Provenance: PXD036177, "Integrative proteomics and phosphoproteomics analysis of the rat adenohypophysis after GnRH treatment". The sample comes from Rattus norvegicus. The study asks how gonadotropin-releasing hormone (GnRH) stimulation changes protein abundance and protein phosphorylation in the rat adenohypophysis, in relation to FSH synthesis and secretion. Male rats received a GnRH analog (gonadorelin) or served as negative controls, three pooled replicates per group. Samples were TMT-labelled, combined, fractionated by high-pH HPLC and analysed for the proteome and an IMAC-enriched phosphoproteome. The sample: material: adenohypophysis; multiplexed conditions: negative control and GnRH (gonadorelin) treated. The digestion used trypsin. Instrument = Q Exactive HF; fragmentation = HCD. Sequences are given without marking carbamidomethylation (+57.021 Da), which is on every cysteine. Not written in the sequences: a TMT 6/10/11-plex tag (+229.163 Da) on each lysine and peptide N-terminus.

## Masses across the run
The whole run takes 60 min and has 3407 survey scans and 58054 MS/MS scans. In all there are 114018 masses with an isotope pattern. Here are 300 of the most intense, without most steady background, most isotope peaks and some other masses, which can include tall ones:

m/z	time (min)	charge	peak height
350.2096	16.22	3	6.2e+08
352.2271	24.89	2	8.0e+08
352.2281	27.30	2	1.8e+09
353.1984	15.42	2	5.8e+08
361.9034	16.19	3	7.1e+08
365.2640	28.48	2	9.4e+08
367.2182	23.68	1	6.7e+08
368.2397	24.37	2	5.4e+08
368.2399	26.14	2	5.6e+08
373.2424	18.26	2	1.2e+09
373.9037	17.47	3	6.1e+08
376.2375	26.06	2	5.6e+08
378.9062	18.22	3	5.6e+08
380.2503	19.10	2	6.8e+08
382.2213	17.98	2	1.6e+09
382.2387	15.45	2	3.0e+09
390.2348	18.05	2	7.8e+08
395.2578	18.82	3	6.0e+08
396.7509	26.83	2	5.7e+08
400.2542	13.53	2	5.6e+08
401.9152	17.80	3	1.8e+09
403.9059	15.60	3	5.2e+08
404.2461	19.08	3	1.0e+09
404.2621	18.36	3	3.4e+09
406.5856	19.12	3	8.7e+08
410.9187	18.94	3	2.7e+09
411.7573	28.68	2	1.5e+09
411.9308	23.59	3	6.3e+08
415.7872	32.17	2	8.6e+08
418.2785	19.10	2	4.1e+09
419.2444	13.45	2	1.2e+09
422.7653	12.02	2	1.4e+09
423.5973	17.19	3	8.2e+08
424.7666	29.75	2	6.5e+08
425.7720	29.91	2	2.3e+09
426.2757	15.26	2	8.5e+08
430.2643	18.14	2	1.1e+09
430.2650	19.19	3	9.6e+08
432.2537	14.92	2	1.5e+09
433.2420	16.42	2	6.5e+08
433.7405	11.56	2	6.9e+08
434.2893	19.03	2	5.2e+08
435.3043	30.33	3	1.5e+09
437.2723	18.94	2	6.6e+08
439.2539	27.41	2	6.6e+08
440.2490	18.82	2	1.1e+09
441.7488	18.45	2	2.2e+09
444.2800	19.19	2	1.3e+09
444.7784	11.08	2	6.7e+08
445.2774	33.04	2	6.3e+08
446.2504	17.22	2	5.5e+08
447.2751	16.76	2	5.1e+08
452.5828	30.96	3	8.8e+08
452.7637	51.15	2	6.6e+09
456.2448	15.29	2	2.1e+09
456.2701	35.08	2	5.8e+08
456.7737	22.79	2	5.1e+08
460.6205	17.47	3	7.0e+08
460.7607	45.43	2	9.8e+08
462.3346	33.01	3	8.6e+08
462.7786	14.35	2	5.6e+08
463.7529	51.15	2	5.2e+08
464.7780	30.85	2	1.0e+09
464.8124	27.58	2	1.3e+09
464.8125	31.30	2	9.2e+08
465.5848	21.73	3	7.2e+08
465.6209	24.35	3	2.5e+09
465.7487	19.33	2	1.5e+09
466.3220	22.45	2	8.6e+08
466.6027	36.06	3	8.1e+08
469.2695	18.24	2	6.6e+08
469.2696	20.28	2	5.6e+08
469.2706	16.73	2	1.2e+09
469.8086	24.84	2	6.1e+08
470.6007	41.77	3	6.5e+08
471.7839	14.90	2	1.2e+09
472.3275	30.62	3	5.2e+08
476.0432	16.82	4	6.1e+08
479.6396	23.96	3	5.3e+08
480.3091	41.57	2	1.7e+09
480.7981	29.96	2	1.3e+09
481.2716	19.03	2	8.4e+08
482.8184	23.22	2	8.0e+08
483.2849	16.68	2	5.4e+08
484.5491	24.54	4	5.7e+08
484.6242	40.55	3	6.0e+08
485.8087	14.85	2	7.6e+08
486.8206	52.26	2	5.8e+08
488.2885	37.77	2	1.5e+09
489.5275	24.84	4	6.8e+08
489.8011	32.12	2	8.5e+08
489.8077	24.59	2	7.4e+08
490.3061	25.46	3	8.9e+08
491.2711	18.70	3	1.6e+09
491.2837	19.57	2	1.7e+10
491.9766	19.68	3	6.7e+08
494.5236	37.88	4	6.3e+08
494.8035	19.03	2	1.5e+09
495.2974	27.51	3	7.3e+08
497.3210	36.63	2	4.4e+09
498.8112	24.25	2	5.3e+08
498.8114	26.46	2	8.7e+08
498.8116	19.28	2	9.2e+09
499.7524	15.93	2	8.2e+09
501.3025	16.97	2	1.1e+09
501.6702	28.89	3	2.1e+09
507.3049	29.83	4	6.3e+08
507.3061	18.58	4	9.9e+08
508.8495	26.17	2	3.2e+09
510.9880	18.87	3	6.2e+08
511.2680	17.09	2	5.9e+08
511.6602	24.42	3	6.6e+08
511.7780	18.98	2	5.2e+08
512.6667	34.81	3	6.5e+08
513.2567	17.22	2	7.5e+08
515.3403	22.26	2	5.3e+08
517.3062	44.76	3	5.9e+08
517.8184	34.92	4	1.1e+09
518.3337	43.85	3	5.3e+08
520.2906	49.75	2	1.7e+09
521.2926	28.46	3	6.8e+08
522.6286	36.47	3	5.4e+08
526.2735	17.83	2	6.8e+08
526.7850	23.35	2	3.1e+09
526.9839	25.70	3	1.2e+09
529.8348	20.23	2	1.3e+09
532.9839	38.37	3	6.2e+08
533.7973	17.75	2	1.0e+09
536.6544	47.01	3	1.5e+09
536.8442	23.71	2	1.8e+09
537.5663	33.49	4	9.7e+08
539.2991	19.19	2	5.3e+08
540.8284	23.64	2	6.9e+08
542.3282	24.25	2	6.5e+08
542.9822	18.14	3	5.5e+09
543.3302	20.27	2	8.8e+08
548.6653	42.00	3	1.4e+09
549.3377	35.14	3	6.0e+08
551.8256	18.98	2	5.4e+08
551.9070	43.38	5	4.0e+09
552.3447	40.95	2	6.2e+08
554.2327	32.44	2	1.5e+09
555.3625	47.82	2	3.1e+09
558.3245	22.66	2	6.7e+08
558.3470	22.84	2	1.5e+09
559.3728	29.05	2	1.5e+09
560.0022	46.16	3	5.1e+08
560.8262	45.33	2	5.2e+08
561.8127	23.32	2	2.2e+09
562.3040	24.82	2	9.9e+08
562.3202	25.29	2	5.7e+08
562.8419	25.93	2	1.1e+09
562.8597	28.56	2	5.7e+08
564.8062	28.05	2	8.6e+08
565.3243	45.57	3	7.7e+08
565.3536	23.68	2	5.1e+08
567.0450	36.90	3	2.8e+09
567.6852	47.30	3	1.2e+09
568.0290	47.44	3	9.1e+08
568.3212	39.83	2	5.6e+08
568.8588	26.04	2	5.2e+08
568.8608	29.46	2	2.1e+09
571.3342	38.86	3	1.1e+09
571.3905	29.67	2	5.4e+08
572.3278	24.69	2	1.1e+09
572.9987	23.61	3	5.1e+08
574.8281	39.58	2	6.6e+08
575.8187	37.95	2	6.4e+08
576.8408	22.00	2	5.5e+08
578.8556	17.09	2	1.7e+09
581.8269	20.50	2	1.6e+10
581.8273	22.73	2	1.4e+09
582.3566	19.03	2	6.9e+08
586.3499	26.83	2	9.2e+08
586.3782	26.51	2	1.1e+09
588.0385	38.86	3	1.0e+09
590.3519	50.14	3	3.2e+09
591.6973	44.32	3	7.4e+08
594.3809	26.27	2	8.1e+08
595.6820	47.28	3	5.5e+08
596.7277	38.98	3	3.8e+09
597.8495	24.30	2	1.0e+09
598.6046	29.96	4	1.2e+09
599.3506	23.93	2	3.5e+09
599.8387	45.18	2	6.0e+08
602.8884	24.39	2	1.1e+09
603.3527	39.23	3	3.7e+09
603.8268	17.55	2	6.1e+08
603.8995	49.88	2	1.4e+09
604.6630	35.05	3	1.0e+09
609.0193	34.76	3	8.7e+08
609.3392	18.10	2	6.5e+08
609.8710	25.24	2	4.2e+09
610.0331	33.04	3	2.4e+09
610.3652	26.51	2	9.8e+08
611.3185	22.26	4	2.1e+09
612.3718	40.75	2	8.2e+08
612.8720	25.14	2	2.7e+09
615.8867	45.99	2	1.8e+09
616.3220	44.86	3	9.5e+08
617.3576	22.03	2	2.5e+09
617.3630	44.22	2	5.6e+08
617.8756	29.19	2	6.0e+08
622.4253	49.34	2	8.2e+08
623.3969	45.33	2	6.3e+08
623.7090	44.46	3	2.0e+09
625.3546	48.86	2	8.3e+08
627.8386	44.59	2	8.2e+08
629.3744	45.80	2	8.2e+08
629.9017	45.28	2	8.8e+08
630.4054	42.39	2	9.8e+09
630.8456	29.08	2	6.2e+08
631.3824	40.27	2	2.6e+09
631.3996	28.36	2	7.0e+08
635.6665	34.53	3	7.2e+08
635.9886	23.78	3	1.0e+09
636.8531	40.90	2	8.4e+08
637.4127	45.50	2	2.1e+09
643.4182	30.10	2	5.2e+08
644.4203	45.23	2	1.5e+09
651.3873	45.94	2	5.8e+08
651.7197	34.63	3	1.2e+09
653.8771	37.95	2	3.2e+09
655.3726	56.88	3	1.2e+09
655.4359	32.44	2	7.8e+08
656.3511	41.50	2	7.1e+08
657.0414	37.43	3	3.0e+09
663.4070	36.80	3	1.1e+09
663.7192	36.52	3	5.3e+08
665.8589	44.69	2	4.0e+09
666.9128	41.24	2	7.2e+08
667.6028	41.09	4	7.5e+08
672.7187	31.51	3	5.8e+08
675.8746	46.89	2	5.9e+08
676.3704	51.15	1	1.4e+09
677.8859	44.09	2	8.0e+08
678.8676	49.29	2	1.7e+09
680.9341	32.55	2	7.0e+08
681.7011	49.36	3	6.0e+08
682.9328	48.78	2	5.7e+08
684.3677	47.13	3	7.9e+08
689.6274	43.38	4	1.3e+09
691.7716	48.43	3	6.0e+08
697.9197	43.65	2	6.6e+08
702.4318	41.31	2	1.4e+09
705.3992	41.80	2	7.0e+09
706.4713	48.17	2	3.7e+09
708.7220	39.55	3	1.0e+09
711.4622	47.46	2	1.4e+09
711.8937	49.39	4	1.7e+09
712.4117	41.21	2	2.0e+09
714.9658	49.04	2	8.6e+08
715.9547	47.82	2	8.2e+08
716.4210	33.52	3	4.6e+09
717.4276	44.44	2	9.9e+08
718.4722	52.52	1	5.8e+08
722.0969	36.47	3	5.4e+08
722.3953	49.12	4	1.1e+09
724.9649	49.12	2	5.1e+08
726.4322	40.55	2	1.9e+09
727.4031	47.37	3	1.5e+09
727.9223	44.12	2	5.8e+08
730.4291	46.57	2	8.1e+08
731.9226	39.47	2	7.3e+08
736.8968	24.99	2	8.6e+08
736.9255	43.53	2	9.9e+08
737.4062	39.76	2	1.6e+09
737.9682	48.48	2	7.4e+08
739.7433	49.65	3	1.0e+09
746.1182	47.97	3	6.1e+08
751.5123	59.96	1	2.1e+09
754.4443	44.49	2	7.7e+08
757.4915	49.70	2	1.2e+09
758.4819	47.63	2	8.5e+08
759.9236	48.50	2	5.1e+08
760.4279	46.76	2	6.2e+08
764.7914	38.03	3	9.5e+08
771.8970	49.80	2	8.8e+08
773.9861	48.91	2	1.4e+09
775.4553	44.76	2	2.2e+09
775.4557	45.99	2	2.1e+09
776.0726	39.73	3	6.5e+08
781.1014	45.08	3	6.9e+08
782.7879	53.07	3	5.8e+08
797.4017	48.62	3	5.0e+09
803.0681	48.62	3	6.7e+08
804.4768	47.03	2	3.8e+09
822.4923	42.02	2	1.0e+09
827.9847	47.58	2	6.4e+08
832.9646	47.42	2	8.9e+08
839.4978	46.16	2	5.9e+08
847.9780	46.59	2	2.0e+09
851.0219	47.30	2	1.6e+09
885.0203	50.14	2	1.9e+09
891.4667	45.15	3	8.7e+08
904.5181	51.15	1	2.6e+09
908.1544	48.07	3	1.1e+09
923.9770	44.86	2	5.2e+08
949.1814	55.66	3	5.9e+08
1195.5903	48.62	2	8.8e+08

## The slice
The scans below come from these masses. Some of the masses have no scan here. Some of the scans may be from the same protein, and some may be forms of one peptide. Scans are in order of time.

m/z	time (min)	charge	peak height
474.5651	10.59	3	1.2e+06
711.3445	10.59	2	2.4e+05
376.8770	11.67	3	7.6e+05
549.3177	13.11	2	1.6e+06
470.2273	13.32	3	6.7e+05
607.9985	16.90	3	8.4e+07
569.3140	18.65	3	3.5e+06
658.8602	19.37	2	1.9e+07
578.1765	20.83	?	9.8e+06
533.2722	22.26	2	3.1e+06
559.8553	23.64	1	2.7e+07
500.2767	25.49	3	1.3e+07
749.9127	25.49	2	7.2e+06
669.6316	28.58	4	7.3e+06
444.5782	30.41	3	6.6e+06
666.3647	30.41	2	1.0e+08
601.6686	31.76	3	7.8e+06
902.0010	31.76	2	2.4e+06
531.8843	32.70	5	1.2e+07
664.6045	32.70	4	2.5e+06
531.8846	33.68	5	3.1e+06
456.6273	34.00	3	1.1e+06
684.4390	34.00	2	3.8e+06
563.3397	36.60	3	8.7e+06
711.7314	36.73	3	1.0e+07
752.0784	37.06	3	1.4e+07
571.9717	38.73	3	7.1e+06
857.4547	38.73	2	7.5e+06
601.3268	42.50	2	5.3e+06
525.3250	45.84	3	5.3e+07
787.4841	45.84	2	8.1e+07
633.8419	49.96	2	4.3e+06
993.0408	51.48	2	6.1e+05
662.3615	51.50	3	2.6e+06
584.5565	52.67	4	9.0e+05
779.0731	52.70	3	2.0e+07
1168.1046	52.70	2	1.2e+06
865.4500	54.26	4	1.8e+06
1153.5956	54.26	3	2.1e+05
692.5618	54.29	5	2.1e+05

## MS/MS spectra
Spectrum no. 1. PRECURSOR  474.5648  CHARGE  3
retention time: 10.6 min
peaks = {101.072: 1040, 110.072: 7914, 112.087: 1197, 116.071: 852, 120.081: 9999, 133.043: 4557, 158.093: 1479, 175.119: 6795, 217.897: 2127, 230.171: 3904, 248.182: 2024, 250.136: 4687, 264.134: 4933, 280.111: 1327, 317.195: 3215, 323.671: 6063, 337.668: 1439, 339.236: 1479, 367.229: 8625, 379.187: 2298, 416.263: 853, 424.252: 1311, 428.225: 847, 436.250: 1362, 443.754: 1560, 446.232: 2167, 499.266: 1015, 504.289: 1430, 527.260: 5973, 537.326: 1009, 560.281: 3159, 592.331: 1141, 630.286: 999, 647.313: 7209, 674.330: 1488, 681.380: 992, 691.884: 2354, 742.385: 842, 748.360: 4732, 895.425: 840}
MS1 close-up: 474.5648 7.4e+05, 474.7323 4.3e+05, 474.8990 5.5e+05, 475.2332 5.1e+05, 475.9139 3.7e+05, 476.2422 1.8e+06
Best candidate: HCFTSNEAAR [very strong]
From: THUMP domain containing 3 (Thumpd3, A0A8I6A2Z6)
What each peak is:
- 110.07: immonium H
- 112.09: immonium R-17
- 120.08: immonium F
- 133.04: immonium C(cam)
- 158.09: y1-17
- 175.12: y1
- 230.17: cleaved tag
- 264.13: b2(2+)
- 317.20: y3
- 337.67: b3(2+)
- 339.24: a1
- 367.23: b1
- 379.19: b4-18(2+)
- 428.23: y4-18
- 446.23: y4
- 499.27: a2
- 527.26: b2
- 560.28: y5
- 630.29: y6-17
- 647.31: y6
- 674.33: b3
- 748.36: y7
- 895.43: y8

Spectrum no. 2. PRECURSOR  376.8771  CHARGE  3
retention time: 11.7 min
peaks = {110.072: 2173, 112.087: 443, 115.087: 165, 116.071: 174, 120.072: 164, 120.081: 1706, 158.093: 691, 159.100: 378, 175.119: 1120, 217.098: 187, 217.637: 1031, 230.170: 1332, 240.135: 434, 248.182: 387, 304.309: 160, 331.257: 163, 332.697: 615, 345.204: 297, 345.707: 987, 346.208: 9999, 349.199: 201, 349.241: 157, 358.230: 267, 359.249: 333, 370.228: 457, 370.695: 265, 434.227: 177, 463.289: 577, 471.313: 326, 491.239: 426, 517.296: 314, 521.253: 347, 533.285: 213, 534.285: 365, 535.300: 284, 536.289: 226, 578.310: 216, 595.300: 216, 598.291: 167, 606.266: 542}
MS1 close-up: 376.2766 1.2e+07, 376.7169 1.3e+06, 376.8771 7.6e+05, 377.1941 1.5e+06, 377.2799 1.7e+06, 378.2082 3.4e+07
Best candidate: QIHAGSMR [weak]
From: ATP-binding cassette sub-family C member 5 (Abcc5, Q9QYM0), if the peptide is right
What each peak is:
- 110.07: immonium H
- 112.09: immonium R-17
- 158.09: y1-17
- 175.12: y1
- 217.10: y4-17(2+)
- 230.17: cleaved tag
- 358.23: b1
- 471.31: b2
- 521.25: y5

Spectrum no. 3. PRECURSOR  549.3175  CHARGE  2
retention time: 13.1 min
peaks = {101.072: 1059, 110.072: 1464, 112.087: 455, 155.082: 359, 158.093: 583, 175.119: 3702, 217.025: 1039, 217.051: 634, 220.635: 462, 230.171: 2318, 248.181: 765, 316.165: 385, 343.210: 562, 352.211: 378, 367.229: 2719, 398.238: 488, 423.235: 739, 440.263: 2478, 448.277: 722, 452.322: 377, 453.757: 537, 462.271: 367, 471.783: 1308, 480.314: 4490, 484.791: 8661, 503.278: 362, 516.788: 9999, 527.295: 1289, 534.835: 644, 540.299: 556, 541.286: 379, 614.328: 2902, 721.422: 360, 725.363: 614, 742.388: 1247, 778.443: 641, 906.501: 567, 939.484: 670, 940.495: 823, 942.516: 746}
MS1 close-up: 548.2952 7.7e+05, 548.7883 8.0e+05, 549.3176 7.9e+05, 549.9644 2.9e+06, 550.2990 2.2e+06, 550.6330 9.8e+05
Best candidate: LHNEISR [weak]
From: Intraflagellar transport protein 57 homolog (Ift57, D4A1V1), if the peptide is right
What each peak is:
- 110.07: immonium H
- 112.09: immonium R-17
- 158.09: y1-17
- 175.12: y1
- 230.17: cleaved tag
- 452.32: a2
- 480.31: b2
- 906.50: b6-17

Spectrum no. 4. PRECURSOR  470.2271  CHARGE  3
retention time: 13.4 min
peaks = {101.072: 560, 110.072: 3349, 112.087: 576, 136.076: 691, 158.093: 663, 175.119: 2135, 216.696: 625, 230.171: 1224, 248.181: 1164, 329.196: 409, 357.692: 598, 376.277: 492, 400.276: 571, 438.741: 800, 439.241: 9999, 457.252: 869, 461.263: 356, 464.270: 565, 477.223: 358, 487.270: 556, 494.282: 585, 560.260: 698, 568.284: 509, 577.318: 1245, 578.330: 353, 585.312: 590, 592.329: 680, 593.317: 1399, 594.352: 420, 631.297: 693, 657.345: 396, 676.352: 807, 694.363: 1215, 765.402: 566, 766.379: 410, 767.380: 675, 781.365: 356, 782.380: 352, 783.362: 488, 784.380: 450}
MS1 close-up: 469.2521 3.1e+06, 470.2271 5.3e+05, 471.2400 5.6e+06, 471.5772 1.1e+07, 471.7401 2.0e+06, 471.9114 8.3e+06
Best candidate: EAFHAM[+15.9949]AACR [strong]
From: Vacuolar fusion protein MON1 homolog (Mon1b, A0A8I6G3S1)
What each peak is:
- 110.07: immonium H
- 112.09: immonium R-17
- 158.09: y1-17
- 175.12: y1
- 230.17: cleaved tag
- 357.69: b4(2+)
- 477.22: y4
- 560.26: y5-64
- 577.32: b3
- 631.30: y6-64

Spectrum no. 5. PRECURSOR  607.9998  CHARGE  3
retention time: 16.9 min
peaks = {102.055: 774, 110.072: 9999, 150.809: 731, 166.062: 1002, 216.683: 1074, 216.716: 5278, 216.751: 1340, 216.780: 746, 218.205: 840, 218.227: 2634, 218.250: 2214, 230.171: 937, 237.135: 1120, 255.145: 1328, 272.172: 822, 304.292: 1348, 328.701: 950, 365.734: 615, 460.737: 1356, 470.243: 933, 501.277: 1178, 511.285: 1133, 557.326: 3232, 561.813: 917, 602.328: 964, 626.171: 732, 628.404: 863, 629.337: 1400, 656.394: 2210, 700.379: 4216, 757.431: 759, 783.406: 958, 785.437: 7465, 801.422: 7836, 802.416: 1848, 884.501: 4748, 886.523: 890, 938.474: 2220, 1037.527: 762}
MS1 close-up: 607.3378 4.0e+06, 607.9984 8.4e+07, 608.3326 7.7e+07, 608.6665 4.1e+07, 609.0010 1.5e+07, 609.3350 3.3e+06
Best candidate: VNNVEVHTAQTQPR [very strong]
From: Ig gamma-2B chain C region (Igh-1a, P20761)
What each peak is:
- 102.06: immonium E
- 110.07: immonium H
- 230.17: cleaved tag
- 237.14: int VH
- 255.15: y2-17
- 272.17: y2
- 460.74: y8-18(2+)
- 501.28: y4
- 511.29: b7(2+)
- 557.33: b3
- 561.81: b8(2+)
- 602.33: parent-17(3+)
- 629.34: y5
- 656.39: b4
- 700.38: y6
- 783.41: y7-18
- 785.44: b5
- 801.42: y7
- 884.50: b6
- 938.47: y8

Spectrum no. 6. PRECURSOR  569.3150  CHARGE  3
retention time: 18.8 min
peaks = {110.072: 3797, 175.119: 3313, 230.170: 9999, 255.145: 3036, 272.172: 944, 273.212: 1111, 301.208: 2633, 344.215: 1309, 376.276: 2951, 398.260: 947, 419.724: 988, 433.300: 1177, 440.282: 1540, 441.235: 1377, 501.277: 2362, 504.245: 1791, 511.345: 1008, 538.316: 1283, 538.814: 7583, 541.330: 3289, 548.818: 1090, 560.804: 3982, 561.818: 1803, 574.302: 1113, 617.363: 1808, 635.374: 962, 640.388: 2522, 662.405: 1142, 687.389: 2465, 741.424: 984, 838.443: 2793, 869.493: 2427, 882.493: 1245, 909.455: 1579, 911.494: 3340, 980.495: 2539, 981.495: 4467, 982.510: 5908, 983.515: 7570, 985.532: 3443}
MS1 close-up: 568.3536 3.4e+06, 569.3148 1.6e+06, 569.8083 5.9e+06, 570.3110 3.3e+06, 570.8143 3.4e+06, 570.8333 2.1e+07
Best candidate: ENTLHGYGTQK [very strong]
From: TRIO and F-actin binding protein (Triobp, A0ABK0LC42)
What each peak is:
- 110.07: immonium H
- 230.17: cleaved tag
- 376.28: y1
- 441.24: b6(2+)
- 501.28: y7-18(2+)
- 574.30: b3
- 662.41: y4
- 687.39: b4
- 882.49: y6

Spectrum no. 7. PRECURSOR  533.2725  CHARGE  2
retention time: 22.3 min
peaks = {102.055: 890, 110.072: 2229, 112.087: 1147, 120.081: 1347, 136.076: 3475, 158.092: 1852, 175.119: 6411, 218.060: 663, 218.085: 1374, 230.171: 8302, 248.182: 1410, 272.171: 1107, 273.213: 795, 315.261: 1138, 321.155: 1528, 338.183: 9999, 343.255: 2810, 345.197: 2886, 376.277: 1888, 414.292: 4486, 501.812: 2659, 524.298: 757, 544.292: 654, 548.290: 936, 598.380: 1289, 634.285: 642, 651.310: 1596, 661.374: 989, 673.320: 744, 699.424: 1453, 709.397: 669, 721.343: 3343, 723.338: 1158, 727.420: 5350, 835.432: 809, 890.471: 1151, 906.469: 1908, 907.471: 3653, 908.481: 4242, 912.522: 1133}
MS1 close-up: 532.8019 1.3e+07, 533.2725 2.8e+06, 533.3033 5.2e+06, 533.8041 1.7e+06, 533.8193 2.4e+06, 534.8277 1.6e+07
Best candidate: no peptide assigned

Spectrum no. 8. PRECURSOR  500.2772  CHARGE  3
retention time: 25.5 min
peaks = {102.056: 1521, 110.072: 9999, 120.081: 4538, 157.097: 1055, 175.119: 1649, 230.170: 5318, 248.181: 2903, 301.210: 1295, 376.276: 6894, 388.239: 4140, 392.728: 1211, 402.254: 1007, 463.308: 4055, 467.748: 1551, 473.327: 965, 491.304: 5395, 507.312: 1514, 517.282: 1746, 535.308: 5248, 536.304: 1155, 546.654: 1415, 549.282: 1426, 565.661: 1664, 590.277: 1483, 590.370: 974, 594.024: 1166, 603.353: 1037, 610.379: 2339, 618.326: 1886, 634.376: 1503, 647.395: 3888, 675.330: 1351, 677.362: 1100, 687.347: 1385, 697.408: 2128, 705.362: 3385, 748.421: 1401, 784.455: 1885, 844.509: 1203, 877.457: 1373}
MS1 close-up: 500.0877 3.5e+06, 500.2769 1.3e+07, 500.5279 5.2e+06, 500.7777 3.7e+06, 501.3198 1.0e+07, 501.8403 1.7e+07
Best candidate: ASETSPSFSK [very strong]
From: Ataxin 2 (Atxn2, A0A8I5ZRB2)
What each peak is:
- 102.06: immonium E
- 120.08: immonium F
- 230.17: cleaved tag
- 301.21: b1
- 376.28: y1
- 388.24: b2
- 463.31: y2
- 517.28: b3
- 610.38: y3
- 618.33: b4
- 677.36: a5
- 687.35: b5-18
- 697.41: y4
- 705.36: b5

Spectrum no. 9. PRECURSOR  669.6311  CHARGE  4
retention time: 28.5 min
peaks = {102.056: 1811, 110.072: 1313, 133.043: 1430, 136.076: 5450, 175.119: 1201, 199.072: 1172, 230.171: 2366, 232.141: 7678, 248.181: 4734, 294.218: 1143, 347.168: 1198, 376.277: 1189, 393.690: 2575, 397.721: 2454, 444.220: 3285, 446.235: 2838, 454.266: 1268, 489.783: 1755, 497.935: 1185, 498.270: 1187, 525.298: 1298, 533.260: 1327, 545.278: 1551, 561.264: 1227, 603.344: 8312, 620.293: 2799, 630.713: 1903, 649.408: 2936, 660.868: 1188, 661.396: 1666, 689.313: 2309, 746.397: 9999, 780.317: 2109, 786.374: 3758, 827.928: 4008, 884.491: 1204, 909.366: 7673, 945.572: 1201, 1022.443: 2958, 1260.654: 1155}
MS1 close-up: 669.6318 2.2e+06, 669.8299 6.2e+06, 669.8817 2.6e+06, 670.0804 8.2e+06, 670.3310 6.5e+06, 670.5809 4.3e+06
Best candidate: KPEKPLFSSTSPQDSSPR [strong]
From: Nuclear factor 1 (Nfib, A0ABK0M4W7)
What each peak is:
- 102.06: immonium E
- 175.12: y1
- 230.17: cleaved tag
- 294.22: b1(2+)
- 393.69: y7(2+)
- 446.24: y4
- 561.26: y5
- 630.71: b11(3+)
- 689.31: y6
- 786.37: y7
- 945.57: b11(2+)

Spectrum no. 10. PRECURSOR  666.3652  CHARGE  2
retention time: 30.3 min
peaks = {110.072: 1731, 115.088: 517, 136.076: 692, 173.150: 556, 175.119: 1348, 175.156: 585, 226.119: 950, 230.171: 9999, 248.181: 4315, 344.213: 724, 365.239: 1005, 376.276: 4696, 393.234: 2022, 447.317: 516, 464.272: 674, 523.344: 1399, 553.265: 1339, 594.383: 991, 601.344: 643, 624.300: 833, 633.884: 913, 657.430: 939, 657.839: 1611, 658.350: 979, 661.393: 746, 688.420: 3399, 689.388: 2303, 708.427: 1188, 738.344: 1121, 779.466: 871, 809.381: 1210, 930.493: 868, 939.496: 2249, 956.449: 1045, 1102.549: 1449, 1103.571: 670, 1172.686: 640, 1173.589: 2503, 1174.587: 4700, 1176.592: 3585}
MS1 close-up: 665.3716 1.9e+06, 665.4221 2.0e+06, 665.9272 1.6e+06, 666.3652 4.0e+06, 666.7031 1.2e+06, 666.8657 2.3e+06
Best candidate: YCANAFK [very strong]
From: ATP-binding cassette sub-family E member 1 (Abce1, A6IYH8)
What each peak is:
- 136.08: immonium Y
- 230.17: cleaved tag
- 365.24: a1
- 376.28: y1
- 393.23: b1
- 523.34: y2
- 553.27: b2
- 594.38: y3
- 624.30: b3
- 708.43: y4
- 738.34: b4
- 779.47: y5
- 809.38: b5
- 939.50: y6
- 956.45: b6

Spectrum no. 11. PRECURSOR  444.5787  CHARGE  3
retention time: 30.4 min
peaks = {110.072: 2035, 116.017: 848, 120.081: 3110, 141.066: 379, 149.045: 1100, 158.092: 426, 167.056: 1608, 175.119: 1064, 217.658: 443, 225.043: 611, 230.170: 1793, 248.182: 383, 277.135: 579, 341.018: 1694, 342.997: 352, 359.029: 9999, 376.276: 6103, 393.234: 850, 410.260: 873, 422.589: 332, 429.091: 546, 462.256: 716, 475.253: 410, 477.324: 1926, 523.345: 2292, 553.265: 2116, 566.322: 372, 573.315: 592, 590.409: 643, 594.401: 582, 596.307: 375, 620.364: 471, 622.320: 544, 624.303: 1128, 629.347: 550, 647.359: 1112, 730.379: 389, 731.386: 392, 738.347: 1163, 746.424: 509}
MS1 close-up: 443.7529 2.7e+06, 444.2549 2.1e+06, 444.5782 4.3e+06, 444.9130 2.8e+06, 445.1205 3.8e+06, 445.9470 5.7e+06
The same neutral mass as scan 10, at another charge and at about the same time. Shared peaks include scan 10's b1, b2, b3, b4, y1 and y2.
Best candidate: YCANAFK [very strong]
From: ATP-binding cassette sub-family E member 1 (Abce1, A6IYH8)
What each peak is:
- 120.08: immonium F
- 230.17: cleaved tag
- 376.28: y1
- 393.23: b1
- 523.35: y2
- 553.27: b2
- 596.31: a3
- 624.30: b3
- 738.35: b4

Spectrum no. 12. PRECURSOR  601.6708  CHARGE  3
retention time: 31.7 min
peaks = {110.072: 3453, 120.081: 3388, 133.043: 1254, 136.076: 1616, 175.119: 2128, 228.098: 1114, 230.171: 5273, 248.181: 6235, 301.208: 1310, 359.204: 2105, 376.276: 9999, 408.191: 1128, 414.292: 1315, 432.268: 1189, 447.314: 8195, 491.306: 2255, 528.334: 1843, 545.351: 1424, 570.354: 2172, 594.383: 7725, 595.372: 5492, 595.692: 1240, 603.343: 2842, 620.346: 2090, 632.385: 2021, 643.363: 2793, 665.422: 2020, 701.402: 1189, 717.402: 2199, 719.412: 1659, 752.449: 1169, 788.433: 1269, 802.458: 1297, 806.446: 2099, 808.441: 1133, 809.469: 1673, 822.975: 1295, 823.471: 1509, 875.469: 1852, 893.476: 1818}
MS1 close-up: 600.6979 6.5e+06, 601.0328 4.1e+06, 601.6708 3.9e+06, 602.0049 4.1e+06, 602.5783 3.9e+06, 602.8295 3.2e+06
Best candidate: TTLSSSSTGSAFAK [very strong]
From: Mitochondrial antiviral-signaling protein (Mavs, Q66HG9)
What each peak is:
- 120.08: immonium F
- 230.17: cleaved tag
- 376.28: y1
- 432.27: b2
- 447.31: y2
- 545.35: b3
- 594.38: y3
- 632.39: b4
- 665.42: y4
- 701.40: b5-18
- 719.41: b5
- 752.45: y5
- 788.43: b6-18
- 806.45: b6
- 809.47: y6
- 875.47: b7-18
- 893.48: b7

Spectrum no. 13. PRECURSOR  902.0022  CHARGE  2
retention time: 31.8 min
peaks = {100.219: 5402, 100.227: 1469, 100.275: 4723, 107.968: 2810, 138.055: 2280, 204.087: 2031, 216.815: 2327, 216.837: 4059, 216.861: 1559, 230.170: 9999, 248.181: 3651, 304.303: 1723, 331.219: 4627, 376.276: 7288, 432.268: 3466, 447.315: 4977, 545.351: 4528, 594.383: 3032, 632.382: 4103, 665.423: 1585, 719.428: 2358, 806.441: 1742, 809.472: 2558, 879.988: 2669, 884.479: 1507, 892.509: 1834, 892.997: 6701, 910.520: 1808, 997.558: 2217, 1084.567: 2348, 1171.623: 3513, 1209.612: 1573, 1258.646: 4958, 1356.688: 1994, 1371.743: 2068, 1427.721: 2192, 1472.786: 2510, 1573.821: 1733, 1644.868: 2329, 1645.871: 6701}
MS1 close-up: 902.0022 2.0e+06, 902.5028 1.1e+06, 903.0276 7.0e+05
The same neutral mass as scan 12, in a different charge state and at about the same time. The peaks in common include that scan's b4, b5, b6, y1, y2, y3, y4 and y6.
Best candidate: TTLSSSSTGSAFAK [very strong]
From: Mitochondrial antiviral-signaling protein (Mavs, Q66HG9)
What each peak is:
- 230.17: cleaved tag
- 331.22: b1
- 376.28: y1
- 432.27: b2
- 447.32: y2
- 545.35: b3
- 594.38: y3
- 632.38: b4
- 665.42: y4
- 719.43: b5
- 806.44: b6
- 809.47: y6
- 892.51: y7-18
- 893.00: parent-18(2+)
- 910.52: y7
- 997.56: y8
- 1084.57: y9
- 1171.62: y10
- 1209.61: b11
- 1258.65: y11
- 1356.69: b12
- 1371.74: y12
- 1427.72: b13
- 1472.79: y13

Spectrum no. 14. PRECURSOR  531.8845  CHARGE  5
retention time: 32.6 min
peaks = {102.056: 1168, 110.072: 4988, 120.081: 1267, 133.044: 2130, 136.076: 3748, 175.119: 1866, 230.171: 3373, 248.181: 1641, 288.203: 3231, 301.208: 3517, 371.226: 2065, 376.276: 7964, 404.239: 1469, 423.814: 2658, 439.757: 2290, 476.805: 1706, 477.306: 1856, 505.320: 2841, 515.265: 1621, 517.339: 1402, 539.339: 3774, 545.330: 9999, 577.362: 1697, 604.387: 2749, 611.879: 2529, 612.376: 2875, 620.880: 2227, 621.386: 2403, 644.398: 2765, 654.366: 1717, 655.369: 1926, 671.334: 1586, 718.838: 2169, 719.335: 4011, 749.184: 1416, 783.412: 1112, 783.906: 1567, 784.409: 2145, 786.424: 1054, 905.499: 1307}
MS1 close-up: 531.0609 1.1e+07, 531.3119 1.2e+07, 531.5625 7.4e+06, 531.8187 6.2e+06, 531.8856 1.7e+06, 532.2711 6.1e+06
Best candidate: APFVCSVVHEGLHN[+0.9840]HHVEK [moderate]; or APFVCSVVHEGLHNHHVEK via the M+1 peak [very weak]
From: Ig gamma-2B chain C region (Igh-1a, P20761), if the peptide is right
What each peak is for the first candidate:
- 102.06: immonium E
- 110.07: immonium H
- 120.08: immonium F
- 133.04: immonium C(cam)
- 230.17: cleaved tag
- 301.21: b1
- 371.23: y4(2+)
- 376.28: y1
- 439.76: y5(2+)
- 505.32: y2
- 517.34: a3
- 545.33: b3
- 604.39: y3
- 644.40: b4
- 671.33: y15(3+)
- 783.91: y11(2+)
- 784.41: y11(2+)+i
- 786.42: b5-18

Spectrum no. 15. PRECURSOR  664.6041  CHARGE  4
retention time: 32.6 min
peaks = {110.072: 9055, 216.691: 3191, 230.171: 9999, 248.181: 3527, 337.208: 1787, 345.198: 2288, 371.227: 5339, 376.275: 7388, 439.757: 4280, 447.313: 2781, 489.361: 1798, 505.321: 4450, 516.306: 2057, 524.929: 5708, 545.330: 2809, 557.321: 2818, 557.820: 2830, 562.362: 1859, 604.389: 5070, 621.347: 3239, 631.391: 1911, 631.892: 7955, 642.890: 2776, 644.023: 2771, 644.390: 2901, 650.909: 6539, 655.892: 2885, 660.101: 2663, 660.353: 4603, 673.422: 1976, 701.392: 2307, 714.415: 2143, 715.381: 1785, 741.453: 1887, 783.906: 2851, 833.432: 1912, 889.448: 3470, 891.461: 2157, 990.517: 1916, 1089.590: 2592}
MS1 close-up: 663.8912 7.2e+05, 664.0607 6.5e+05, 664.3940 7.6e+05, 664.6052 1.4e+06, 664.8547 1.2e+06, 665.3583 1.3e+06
Best candidate: APFVCSVVHEGLHN[+0.9840]HHVEK [strong]
From: Ig gamma-2B chain C region (Igh-1a, P20761)
What each peak is:
- 110.07: immonium H
- 230.17: cleaved tag
- 371.23: y4(2+)
- 376.28: y1
- 439.76: y5(2+)
- 505.32: y2
- 545.33: b3
- 604.39: y3
- 644.39: b4
- 660.10: parent-18(4+)
- 660.35: parent-17(4+)
- 715.38: y10(2+)
- 741.45: y4
- 783.91: y11(2+)
- 833.43: y12(2+)
- 889.45: b14(2+)
- 891.46: b6
- 990.52: b7
- 1089.59: b8

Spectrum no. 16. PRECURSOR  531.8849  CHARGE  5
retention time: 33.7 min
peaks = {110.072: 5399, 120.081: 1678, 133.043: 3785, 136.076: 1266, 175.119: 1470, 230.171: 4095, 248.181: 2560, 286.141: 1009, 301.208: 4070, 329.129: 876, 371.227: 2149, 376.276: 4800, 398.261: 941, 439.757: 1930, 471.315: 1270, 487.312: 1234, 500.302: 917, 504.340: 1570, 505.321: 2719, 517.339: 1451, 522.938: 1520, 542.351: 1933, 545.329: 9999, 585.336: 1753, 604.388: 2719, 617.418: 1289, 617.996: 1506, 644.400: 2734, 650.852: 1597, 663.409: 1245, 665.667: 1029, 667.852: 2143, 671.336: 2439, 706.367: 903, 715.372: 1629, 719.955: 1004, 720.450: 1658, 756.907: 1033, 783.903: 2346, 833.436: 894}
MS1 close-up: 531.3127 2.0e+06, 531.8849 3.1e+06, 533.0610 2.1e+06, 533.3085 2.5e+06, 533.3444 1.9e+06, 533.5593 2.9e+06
The same neutral mass as scan 15, in a different charge state. Shared peaks include scan 15's y1, y2, y3, y4(2+), y5(2+), y10(2+), y11(2+) and y12(2+).
Best candidate: APFVCSVVHEGLHN[+0.9840]HHVEK [strong]
From: Ig gamma-2B chain C region (Igh-1a, P20761)
What each peak is:
- 110.07: immonium H
- 120.08: immonium F
- 133.04: immonium C(cam)
- 230.17: cleaved tag
- 301.21: b1
- 371.23: y4(2+)
- 376.28: y1
- 398.26: b2
- 439.76: y5(2+)
- 487.31: y2-18
- 505.32: y2
- 517.34: a3
- 522.94: y11(3+)
- 545.33: b3
- 604.39: y3
- 618.00: y14(3+)
- 644.40: b4
- 650.85: y9(2+)
- 671.34: y15(3+)
- 706.37: y10-18(2+)
- 715.37: y10(2+)
- 783.90: y11(2+)
- 833.44: y12(2+)

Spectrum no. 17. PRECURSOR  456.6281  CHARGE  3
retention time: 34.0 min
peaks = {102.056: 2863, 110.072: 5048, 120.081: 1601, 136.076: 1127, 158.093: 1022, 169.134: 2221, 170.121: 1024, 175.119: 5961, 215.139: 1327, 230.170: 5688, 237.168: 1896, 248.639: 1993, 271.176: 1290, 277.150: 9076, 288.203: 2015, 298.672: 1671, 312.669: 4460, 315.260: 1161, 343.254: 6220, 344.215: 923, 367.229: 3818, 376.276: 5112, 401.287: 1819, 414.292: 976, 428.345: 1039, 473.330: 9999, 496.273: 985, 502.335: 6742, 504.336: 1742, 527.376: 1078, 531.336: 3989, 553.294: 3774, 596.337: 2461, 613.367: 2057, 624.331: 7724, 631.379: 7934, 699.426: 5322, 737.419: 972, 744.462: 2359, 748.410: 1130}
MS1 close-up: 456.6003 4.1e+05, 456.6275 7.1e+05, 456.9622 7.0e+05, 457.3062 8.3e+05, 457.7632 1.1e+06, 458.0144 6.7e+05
Best candidate: STLPAPVPK [very strong]
From: Bromodomain PHD finger transcription factor (Bptf, A0A8I5ZVH2)
What each peak is:
- 230.17: cleaved tag
- 237.17: y2(2+)
- 376.28: y1
- 473.33: y2
- 531.34: b3
- 699.43: b5
Likely co-fragmented peptide: HEGALETLLR (3+), giving y1 175.12, y2 288.20, y3 401.29, b2 496.27, y4 502.34, b3 553.29, b4 624.33, y5 631.38, b5 737.42, y6 744.46

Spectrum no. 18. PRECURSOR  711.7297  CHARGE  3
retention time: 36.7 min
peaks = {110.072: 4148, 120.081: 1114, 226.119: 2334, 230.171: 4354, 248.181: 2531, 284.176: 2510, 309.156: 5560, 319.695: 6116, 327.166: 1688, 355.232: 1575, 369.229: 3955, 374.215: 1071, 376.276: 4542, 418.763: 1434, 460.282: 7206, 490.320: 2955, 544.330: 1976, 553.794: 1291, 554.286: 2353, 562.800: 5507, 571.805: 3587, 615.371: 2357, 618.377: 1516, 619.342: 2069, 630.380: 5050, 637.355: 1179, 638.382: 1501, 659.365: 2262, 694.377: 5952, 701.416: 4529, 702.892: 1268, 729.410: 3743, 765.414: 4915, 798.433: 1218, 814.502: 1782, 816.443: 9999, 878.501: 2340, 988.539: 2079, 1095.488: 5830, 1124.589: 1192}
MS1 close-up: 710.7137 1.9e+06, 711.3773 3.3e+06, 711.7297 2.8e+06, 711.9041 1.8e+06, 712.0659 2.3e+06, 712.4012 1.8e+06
Best candidate: NTVANSPQTLLAGM[+15.9949]NK [very strong]
From: ATP-binding cassette sub-family E member 1 (Abce1, A6IYH8)
What each peak is:
- 230.17: cleaved tag
- 309.16: int PQT-18
- 327.17: int PQT
- 355.23: int LLAG
- 376.28: y1
- 490.32: y2
- 544.33: b3
- 615.37: b4
- 619.34: y3-18
- 630.38: y4-64
- 637.36: y3
- 694.38: y4
- 701.42: a5
- 702.89: y11(2+)
- 729.41: b5
- 765.41: y5
- 798.43: b6-18
- 814.50: y6-64
- 816.44: b6
- 878.50: y6
- 1124.59: b9-18

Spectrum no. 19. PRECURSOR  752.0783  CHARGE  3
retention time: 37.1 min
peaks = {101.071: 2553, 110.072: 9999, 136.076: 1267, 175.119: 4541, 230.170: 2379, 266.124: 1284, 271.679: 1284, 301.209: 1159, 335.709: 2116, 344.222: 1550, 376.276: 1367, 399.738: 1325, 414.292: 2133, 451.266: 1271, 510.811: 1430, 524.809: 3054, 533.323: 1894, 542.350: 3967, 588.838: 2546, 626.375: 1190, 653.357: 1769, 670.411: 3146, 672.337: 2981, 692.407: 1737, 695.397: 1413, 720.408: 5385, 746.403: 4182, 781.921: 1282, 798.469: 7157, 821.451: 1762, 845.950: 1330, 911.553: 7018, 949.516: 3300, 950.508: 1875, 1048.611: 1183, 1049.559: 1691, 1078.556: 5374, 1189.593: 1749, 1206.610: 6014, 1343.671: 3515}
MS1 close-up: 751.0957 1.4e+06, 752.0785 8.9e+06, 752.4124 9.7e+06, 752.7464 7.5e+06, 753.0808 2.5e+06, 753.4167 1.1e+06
Best candidate: ALQQQLHQEQEQLYLR [very strong]
From: CDP-diacylglycerol--glycerol-3-phosphate 3-phosphatidyltransferase (Pgs1, A6HL41)
What each peak is:
- 101.07: immonium Q
- 110.07: immonium H
- 136.08: immonium Y
- 175.12: y1
- 230.17: cleaved tag
- 266.12: int HQ
- 301.21: b1
- 414.29: b2
- 451.27: y3
- 524.81: b7(2+)
- 542.35: b3
- 588.84: b8(2+)
- 653.36: b9(2+)
- 670.41: b4
- 672.34: y10(2+)
- 692.41: y5
- 746.40: parent-17(3+)
- 798.47: b5
- 821.45: y6
- 911.55: b6
- 949.52: y7
- 1048.61: b7
- 1078.56: y8
- 1189.59: y9-17
- 1206.61: y9
- 1343.67: y10

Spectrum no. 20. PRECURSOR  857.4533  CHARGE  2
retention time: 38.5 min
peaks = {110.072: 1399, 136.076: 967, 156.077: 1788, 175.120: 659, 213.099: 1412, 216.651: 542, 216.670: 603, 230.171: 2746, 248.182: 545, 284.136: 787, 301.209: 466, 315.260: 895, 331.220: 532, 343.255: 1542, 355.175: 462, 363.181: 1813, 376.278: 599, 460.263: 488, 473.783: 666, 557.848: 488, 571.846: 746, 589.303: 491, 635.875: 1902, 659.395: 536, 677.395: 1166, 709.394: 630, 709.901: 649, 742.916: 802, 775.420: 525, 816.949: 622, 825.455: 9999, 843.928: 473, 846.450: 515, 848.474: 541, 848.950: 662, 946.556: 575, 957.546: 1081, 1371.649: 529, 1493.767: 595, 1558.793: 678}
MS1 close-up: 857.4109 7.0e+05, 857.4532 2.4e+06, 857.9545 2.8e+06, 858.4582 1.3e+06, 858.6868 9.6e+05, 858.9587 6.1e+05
Best candidate: IPTTVSEPSAFAAGH [strong]
From: Mitochondrial antiviral-signaling protein (Mavs, Q66HG9)
What each peak is:
- 110.07: immonium H
- 156.08: y1
- 213.10: y2
- 230.17: cleaved tag
- 284.14: y3
- 315.26: a1
- 343.26: b1
- 355.18: y4
- 848.95: parent-17(2+)
- 957.55: b7
- 1371.65: y14

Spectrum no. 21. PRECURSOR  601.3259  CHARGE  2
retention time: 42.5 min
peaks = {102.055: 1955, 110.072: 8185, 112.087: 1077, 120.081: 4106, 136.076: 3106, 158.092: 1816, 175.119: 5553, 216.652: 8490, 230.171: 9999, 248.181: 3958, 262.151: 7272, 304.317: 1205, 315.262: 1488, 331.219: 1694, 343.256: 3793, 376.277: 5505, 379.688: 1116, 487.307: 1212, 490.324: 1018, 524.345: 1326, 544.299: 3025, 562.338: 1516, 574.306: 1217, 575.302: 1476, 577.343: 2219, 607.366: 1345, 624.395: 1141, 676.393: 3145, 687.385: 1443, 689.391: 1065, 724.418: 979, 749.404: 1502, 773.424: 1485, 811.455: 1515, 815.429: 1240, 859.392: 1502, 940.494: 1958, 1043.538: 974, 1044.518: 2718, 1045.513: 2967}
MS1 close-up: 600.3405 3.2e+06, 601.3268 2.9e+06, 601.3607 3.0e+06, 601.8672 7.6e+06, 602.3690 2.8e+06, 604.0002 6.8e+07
Best candidate: LFSFSESR [very strong]
From: Dedicator of cyto-kinesis 3 (Dock3, F1M4N6)
What each peak is:
- 102.06: immonium E
- 112.09: immonium R-17
- 120.08: immonium F
- 158.09: y1-17
- 175.12: y1
- 230.17: cleaved tag
- 262.15: y2
- 315.26: a1
- 343.26: b1
- 490.32: b2
- 577.34: b3
- 724.42: b4
- 811.46: b5
- 859.39: y7
- 940.49: b6

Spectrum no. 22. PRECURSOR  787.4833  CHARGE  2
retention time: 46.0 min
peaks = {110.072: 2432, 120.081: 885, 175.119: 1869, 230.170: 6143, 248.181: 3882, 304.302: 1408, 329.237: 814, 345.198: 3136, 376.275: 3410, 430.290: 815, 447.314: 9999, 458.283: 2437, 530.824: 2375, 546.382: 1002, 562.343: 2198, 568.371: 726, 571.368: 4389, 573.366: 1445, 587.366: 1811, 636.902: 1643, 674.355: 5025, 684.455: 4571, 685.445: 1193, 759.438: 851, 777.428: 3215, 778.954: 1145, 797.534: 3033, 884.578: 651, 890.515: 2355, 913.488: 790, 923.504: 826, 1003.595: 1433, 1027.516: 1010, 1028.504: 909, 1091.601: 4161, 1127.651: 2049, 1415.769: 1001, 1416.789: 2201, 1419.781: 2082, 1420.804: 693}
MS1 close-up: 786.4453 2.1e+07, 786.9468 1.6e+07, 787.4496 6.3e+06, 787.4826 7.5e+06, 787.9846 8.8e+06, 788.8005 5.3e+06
Best candidate: DILLISQN[+0.9840]AK [very strong]
From: Ig gamma-2B chain C region (Igh-1a, P20761)
What each peak is:
- 230.17: cleaved tag
- 345.20: b1
- 376.28: y1
- 430.29: a2
- 447.31: y2
- 458.28: b2
- 562.34: y3
- 571.37: b3
- 684.46: b4
- 777.43: y5
- 797.53: b5
- 884.58: b6
- 890.52: y6
- 1003.60: y7
- 1127.65: b8

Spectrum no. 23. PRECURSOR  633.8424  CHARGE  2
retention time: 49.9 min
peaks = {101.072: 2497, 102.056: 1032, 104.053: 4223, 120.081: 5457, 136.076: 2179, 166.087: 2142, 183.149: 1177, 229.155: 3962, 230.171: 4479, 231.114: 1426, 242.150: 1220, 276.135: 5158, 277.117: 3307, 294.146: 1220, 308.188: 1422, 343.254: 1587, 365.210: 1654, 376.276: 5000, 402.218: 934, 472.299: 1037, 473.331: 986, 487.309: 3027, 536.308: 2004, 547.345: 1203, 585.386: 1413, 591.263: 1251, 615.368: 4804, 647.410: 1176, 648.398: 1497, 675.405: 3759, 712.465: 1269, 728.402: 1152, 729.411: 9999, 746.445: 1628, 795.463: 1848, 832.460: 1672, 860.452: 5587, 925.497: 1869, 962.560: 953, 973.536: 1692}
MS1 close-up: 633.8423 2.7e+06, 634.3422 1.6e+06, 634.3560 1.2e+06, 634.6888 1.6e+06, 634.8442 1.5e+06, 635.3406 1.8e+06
Best candidate: SGIQNMLQF [very strong]
From: NFU1 iron-sulfur cluster scaffold homolog, mitochondrial (Nfu1, D3ZA85)
What each peak is:
- 101.07: immonium Q
- 104.05: immonium M
- 120.08: immonium F
- 166.09: y1
- 230.17: cleaved tag
- 242.15: int IQ
- 276.14: y2-18
- 277.12: y2-17
- 294.15: y2
- 487.31: b3
- 615.37: b4
- 729.41: b5
- 832.46: a6
- 860.45: b6
- 973.54: b7

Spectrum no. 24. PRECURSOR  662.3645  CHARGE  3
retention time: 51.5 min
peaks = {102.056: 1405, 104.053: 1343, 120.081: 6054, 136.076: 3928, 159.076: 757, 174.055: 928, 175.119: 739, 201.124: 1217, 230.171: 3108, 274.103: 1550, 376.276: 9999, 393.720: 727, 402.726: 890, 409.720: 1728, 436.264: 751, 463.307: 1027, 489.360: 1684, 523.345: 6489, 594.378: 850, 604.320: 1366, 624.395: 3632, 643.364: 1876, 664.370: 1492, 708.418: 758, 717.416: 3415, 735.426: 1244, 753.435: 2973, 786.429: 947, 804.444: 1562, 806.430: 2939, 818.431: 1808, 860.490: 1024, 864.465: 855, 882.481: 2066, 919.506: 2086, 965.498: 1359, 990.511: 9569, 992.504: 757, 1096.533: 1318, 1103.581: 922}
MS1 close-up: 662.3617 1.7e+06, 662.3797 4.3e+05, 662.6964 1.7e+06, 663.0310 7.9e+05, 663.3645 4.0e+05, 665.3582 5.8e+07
Best candidate: WSTLSADIEETFK [strong]
From: Conserved oligomeric Golgi complex subunit 7 (Cog7, Q3T1G7)
What each peak is:
- 102.06: immonium E
- 120.08: immonium F
- 159.08: int SA
- 201.12: int LS
- 230.17: cleaved tag
- 274.10: int SAD
- 376.28: y1
- 523.35: y2
- 604.32: b3
- 624.40: y3
- 717.42: b4
- 735.43: y4-18
- 753.44: y4
- 786.43: b5-18
- 804.44: b5
- 864.47: y5-18
- 882.48: y5
- 990.51: b7
- 1103.58: b8

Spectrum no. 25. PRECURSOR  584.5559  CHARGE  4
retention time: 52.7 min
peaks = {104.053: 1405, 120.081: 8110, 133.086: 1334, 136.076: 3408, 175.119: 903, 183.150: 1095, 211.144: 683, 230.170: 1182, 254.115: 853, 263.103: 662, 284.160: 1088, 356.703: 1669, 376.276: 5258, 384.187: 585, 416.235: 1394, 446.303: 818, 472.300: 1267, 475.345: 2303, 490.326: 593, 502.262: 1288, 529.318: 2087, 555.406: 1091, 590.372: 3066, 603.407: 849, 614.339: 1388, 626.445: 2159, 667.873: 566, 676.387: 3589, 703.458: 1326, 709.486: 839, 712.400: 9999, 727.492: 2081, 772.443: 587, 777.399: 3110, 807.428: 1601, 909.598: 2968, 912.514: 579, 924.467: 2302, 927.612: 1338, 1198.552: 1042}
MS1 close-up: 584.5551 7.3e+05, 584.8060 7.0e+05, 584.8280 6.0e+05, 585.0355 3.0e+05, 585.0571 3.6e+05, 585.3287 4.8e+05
Best candidate: ADIFMFDEPSSYLDVK [very strong]
From: ATP-binding cassette sub-family E member 1 (Abce1, A6IYH8)
What each peak is:
- 104.05: immonium M
- 120.08: immonium F
- 136.08: immonium Y
- 230.17: cleaved tag
- 263.10: int FD
- 376.28: y1
- 416.24: b2
- 475.35: y2
- 529.32: b3
- 590.37: y3
- 676.39: b4
- 703.46: y4
- 807.43: b5
Likely co-fragmented peptide: VLLATLSIPITPER (3+), giving y1 175.12, y4 502.26, b3 555.41, b4 626.45, y6 712.40, b5 727.49, y8 912.51, b7 927.61

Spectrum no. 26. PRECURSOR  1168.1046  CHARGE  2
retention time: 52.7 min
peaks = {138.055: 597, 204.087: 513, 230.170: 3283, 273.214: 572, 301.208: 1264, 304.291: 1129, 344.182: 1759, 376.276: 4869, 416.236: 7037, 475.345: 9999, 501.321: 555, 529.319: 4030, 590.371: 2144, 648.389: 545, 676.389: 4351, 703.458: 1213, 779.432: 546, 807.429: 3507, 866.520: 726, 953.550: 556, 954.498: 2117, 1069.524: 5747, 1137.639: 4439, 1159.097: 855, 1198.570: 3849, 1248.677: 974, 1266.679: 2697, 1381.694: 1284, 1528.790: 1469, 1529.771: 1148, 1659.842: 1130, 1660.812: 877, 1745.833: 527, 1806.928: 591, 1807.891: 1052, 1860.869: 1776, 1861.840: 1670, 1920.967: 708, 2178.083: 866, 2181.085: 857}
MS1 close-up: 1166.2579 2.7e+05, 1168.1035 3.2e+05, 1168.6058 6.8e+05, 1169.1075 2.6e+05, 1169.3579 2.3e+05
The same neutral mass as scan 25, at another charge and at about the same time. The peaks in common include that scan's b2, b3, b4, b5, y1, y2, y3 and y4.
Best candidate: ADIFMFDEPSSYLDVK [very strong]
From: ATP-binding cassette sub-family E member 1 (Abce1, A6IYH8)
What each peak is:
- 230.17: cleaved tag
- 273.21: a1
- 301.21: b1
- 376.28: y1
- 416.24: b2
- 475.35: y2
- 501.32: a3
- 529.32: b3
- 590.37: y3
- 648.39: a4
- 676.39: b4
- 703.46: y4
- 779.43: a5
- 807.43: b5
- 866.52: y5
- 953.55: y6
- 954.50: b6
- 1069.52: b7
- 1137.64: y8
- 1159.10: parent-18(2+)
- 1198.57: b8
- 1248.68: y9-18
- 1266.68: y9
- 1528.79: y11
- 1745.83: b13
- 1860.87: b14

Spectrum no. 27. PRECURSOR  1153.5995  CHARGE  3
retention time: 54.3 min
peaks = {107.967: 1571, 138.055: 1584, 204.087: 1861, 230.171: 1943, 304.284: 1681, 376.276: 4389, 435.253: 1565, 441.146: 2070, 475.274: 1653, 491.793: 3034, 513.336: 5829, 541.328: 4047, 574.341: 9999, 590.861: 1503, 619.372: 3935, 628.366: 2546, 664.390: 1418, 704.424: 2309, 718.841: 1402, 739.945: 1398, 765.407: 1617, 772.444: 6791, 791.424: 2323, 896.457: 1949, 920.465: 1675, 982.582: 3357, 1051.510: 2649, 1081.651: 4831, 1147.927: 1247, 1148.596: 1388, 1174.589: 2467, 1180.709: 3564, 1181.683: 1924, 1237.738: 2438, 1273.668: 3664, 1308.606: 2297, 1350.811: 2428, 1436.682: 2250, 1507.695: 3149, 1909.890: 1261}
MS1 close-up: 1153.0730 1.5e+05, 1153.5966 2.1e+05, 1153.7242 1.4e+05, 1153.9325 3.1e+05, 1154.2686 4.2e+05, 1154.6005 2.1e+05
Best candidate: SGTVPTPLVVGLGAACELAQQEMEYDHK [very strong]
From: Cysteine desulfurase (Nfs1, Q99P39)
What each peak is:
- 230.17: cleaved tag
- 376.28: y1
- 475.27: b3
- 513.34: y2
- 574.34: b4
- 628.37: y3
- 718.84: y9(2+)
- 772.44: b6
- 791.42: y4
- 920.47: y5
- 982.58: b8
- 1051.51: y6
- 1081.65: b9
- 1147.93: parent-17(3+)
- 1180.71: b10
- 1237.74: b11
- 1308.61: y8
- 1350.81: b12
- 1436.68: y9
- 1507.70: y10
- 1909.89: y13

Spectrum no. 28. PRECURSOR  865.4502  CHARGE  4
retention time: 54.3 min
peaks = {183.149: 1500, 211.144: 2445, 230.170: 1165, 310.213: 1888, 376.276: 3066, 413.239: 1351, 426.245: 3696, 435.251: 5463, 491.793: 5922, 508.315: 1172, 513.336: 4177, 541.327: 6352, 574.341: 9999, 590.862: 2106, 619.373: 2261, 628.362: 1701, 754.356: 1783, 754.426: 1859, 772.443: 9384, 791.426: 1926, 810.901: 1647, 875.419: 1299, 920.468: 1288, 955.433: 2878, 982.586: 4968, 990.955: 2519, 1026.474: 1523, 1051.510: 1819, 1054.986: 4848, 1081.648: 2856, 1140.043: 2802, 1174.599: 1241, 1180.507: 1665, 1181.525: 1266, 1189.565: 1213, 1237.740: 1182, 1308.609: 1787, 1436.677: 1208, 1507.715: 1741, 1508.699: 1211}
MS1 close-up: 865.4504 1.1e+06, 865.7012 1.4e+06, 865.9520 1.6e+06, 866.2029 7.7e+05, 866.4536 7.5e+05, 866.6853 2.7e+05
Same neutral mass as scan 27, in a different charge state and at about the same time. Recurring here: scan 27's y2, y3, y4, y5, y6, y8, y9 and y10.
Best candidate: SGTVPTPLVVGLGAACELAQQEMEYDHK [very strong]
From: Cysteine desulfurase (Nfs1, Q99P39)
What each peak is:
- 183.15: int PL-28
- 211.14: int PL
- 230.17: cleaved tag
- 310.21: int PLV
- 376.28: y1
- 508.32: int PTPLV
- 513.34: y2
- 574.34: b4
- 628.36: y3
- 754.36: y10(2+)
- 754.43: b6-18
- 772.44: b6
- 791.43: y4
- 810.90: y11(2+)
- 875.42: y12(2+)
- 920.47: y5
- 955.43: y13(2+)
- 982.59: b8
- 990.96: y14(2+)
- 1026.47: y15(2+)
- 1051.51: y6
- 1054.99: y16(2+)
- 1081.65: b9
- 1140.04: y18(2+)
- 1189.57: y19(2+)
- 1237.74: b11
- 1308.61: y8
- 1436.68: y9
- 1507.72: y10

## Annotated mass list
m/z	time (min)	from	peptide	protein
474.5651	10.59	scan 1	HCFTSNEAAR	Thumpd3
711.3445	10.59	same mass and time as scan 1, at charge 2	HCFTSNEAAR	Thumpd3
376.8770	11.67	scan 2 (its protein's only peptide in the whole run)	QIHAGSMR (uncertain)	Abcc5, if the peptide is right (rests on one peptide)
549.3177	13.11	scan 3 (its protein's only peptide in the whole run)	LHNEISR (only a guess)	Ift57, if the peptide is right (rests on one peptide)
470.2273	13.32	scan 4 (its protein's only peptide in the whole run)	EAFHAM[+15.9949]AACR	Mon1b (rests on one peptide)
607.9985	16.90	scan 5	VNNVEVHTAQTQPR	Igh-1a
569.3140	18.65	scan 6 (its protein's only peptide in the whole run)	ENTLHGYGTQK	Triobp (rests on one peptide)
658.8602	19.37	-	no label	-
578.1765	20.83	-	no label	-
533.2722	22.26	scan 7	no label	-
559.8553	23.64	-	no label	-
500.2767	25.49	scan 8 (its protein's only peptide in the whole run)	ASETSPSFSK	Atxn2 (rests on one peptide)
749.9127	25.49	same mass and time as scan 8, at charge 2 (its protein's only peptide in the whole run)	ASETSPSFSK	Atxn2 (rests on one peptide)
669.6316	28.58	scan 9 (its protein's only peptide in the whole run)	KPEKPLFSSTSPQDSSPR	Nfib (rests on one peptide)
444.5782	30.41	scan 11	YCANAFK	Abce1
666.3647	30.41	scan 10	YCANAFK	Abce1
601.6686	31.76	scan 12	TTLSSSSTGSAFAK	Mavs
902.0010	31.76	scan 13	TTLSSSSTGSAFAK	Mavs
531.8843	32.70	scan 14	APFVCSVVHEGLHN[+0.9840]HHVEK (uncertain)	Igh-1a, if the peptide is right
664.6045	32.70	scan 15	APFVCSVVHEGLHN[+0.9840]HHVEK	Igh-1a
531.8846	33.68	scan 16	APFVCSVVHEGLHN[+0.9840]HHVEK	Igh-1a
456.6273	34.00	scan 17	STLPAPVPK	Bptf
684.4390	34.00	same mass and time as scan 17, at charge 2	STLPAPVPK	Bptf
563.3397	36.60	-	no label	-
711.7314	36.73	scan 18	NTVANSPQTLLAGM[+15.9949]NK	Abce1
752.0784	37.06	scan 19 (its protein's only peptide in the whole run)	ALQQQLHQEQEQLYLR	Pgs1 (rests on one peptide)
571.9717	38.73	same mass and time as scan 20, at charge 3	IPTTVSEPSAFAAGH	Mavs
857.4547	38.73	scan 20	IPTTVSEPSAFAAGH	Mavs
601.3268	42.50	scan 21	LFSFSESR	Dock3
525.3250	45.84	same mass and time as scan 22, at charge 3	DILLISQN[+0.9840]AK	Igh-1a
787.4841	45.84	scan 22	DILLISQN[+0.9840]AK	Igh-1a
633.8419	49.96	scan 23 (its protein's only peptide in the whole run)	SGIQNMLQF	Nfu1 (rests on one peptide)
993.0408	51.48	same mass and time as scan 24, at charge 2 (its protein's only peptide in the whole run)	WSTLSADIEETFK	Cog7 (rests on one peptide)
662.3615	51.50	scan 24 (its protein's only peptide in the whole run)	WSTLSADIEETFK	Cog7 (rests on one peptide)
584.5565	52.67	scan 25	ADIFMFDEPSSYLDVK	Abce1
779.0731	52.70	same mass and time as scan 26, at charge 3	ADIFMFDEPSSYLDVK	Abce1
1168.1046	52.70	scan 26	ADIFMFDEPSSYLDVK	Abce1
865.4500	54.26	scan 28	SGTVPTPLVVGLGAACELAQQEMEYDHK	Nfs1
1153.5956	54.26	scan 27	SGTVPTPLVVGLGAACELAQQEMEYDHK	Nfs1
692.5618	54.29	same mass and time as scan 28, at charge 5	SGTVPTPLVVGLGAACELAQQEMEYDHK	Nfs1

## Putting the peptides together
- Scans 5, 15, 16 and 22: 3 peptides of Ig gamma-2B chain C region (Igh-1a, P20761). These scans cover residues 135-144, 165-178 and 307-325 of its 333 residues. Scan 14 may belong here too.
- Scans 10, 11, 18, 25 and 26: 3 peptides of ATP-binding cassette sub-family E member 1 (Abce1, A6IYH8). These scans cover residues 87-93, 235-250 and 542-557 of its 599 residues.
- Scans 12, 13 and 20: 2 peptides of Mitochondrial antiviral-signaling protein (Mavs, Q66HG9). These scans cover residues 113-127 and 250-263 of its 507 residues.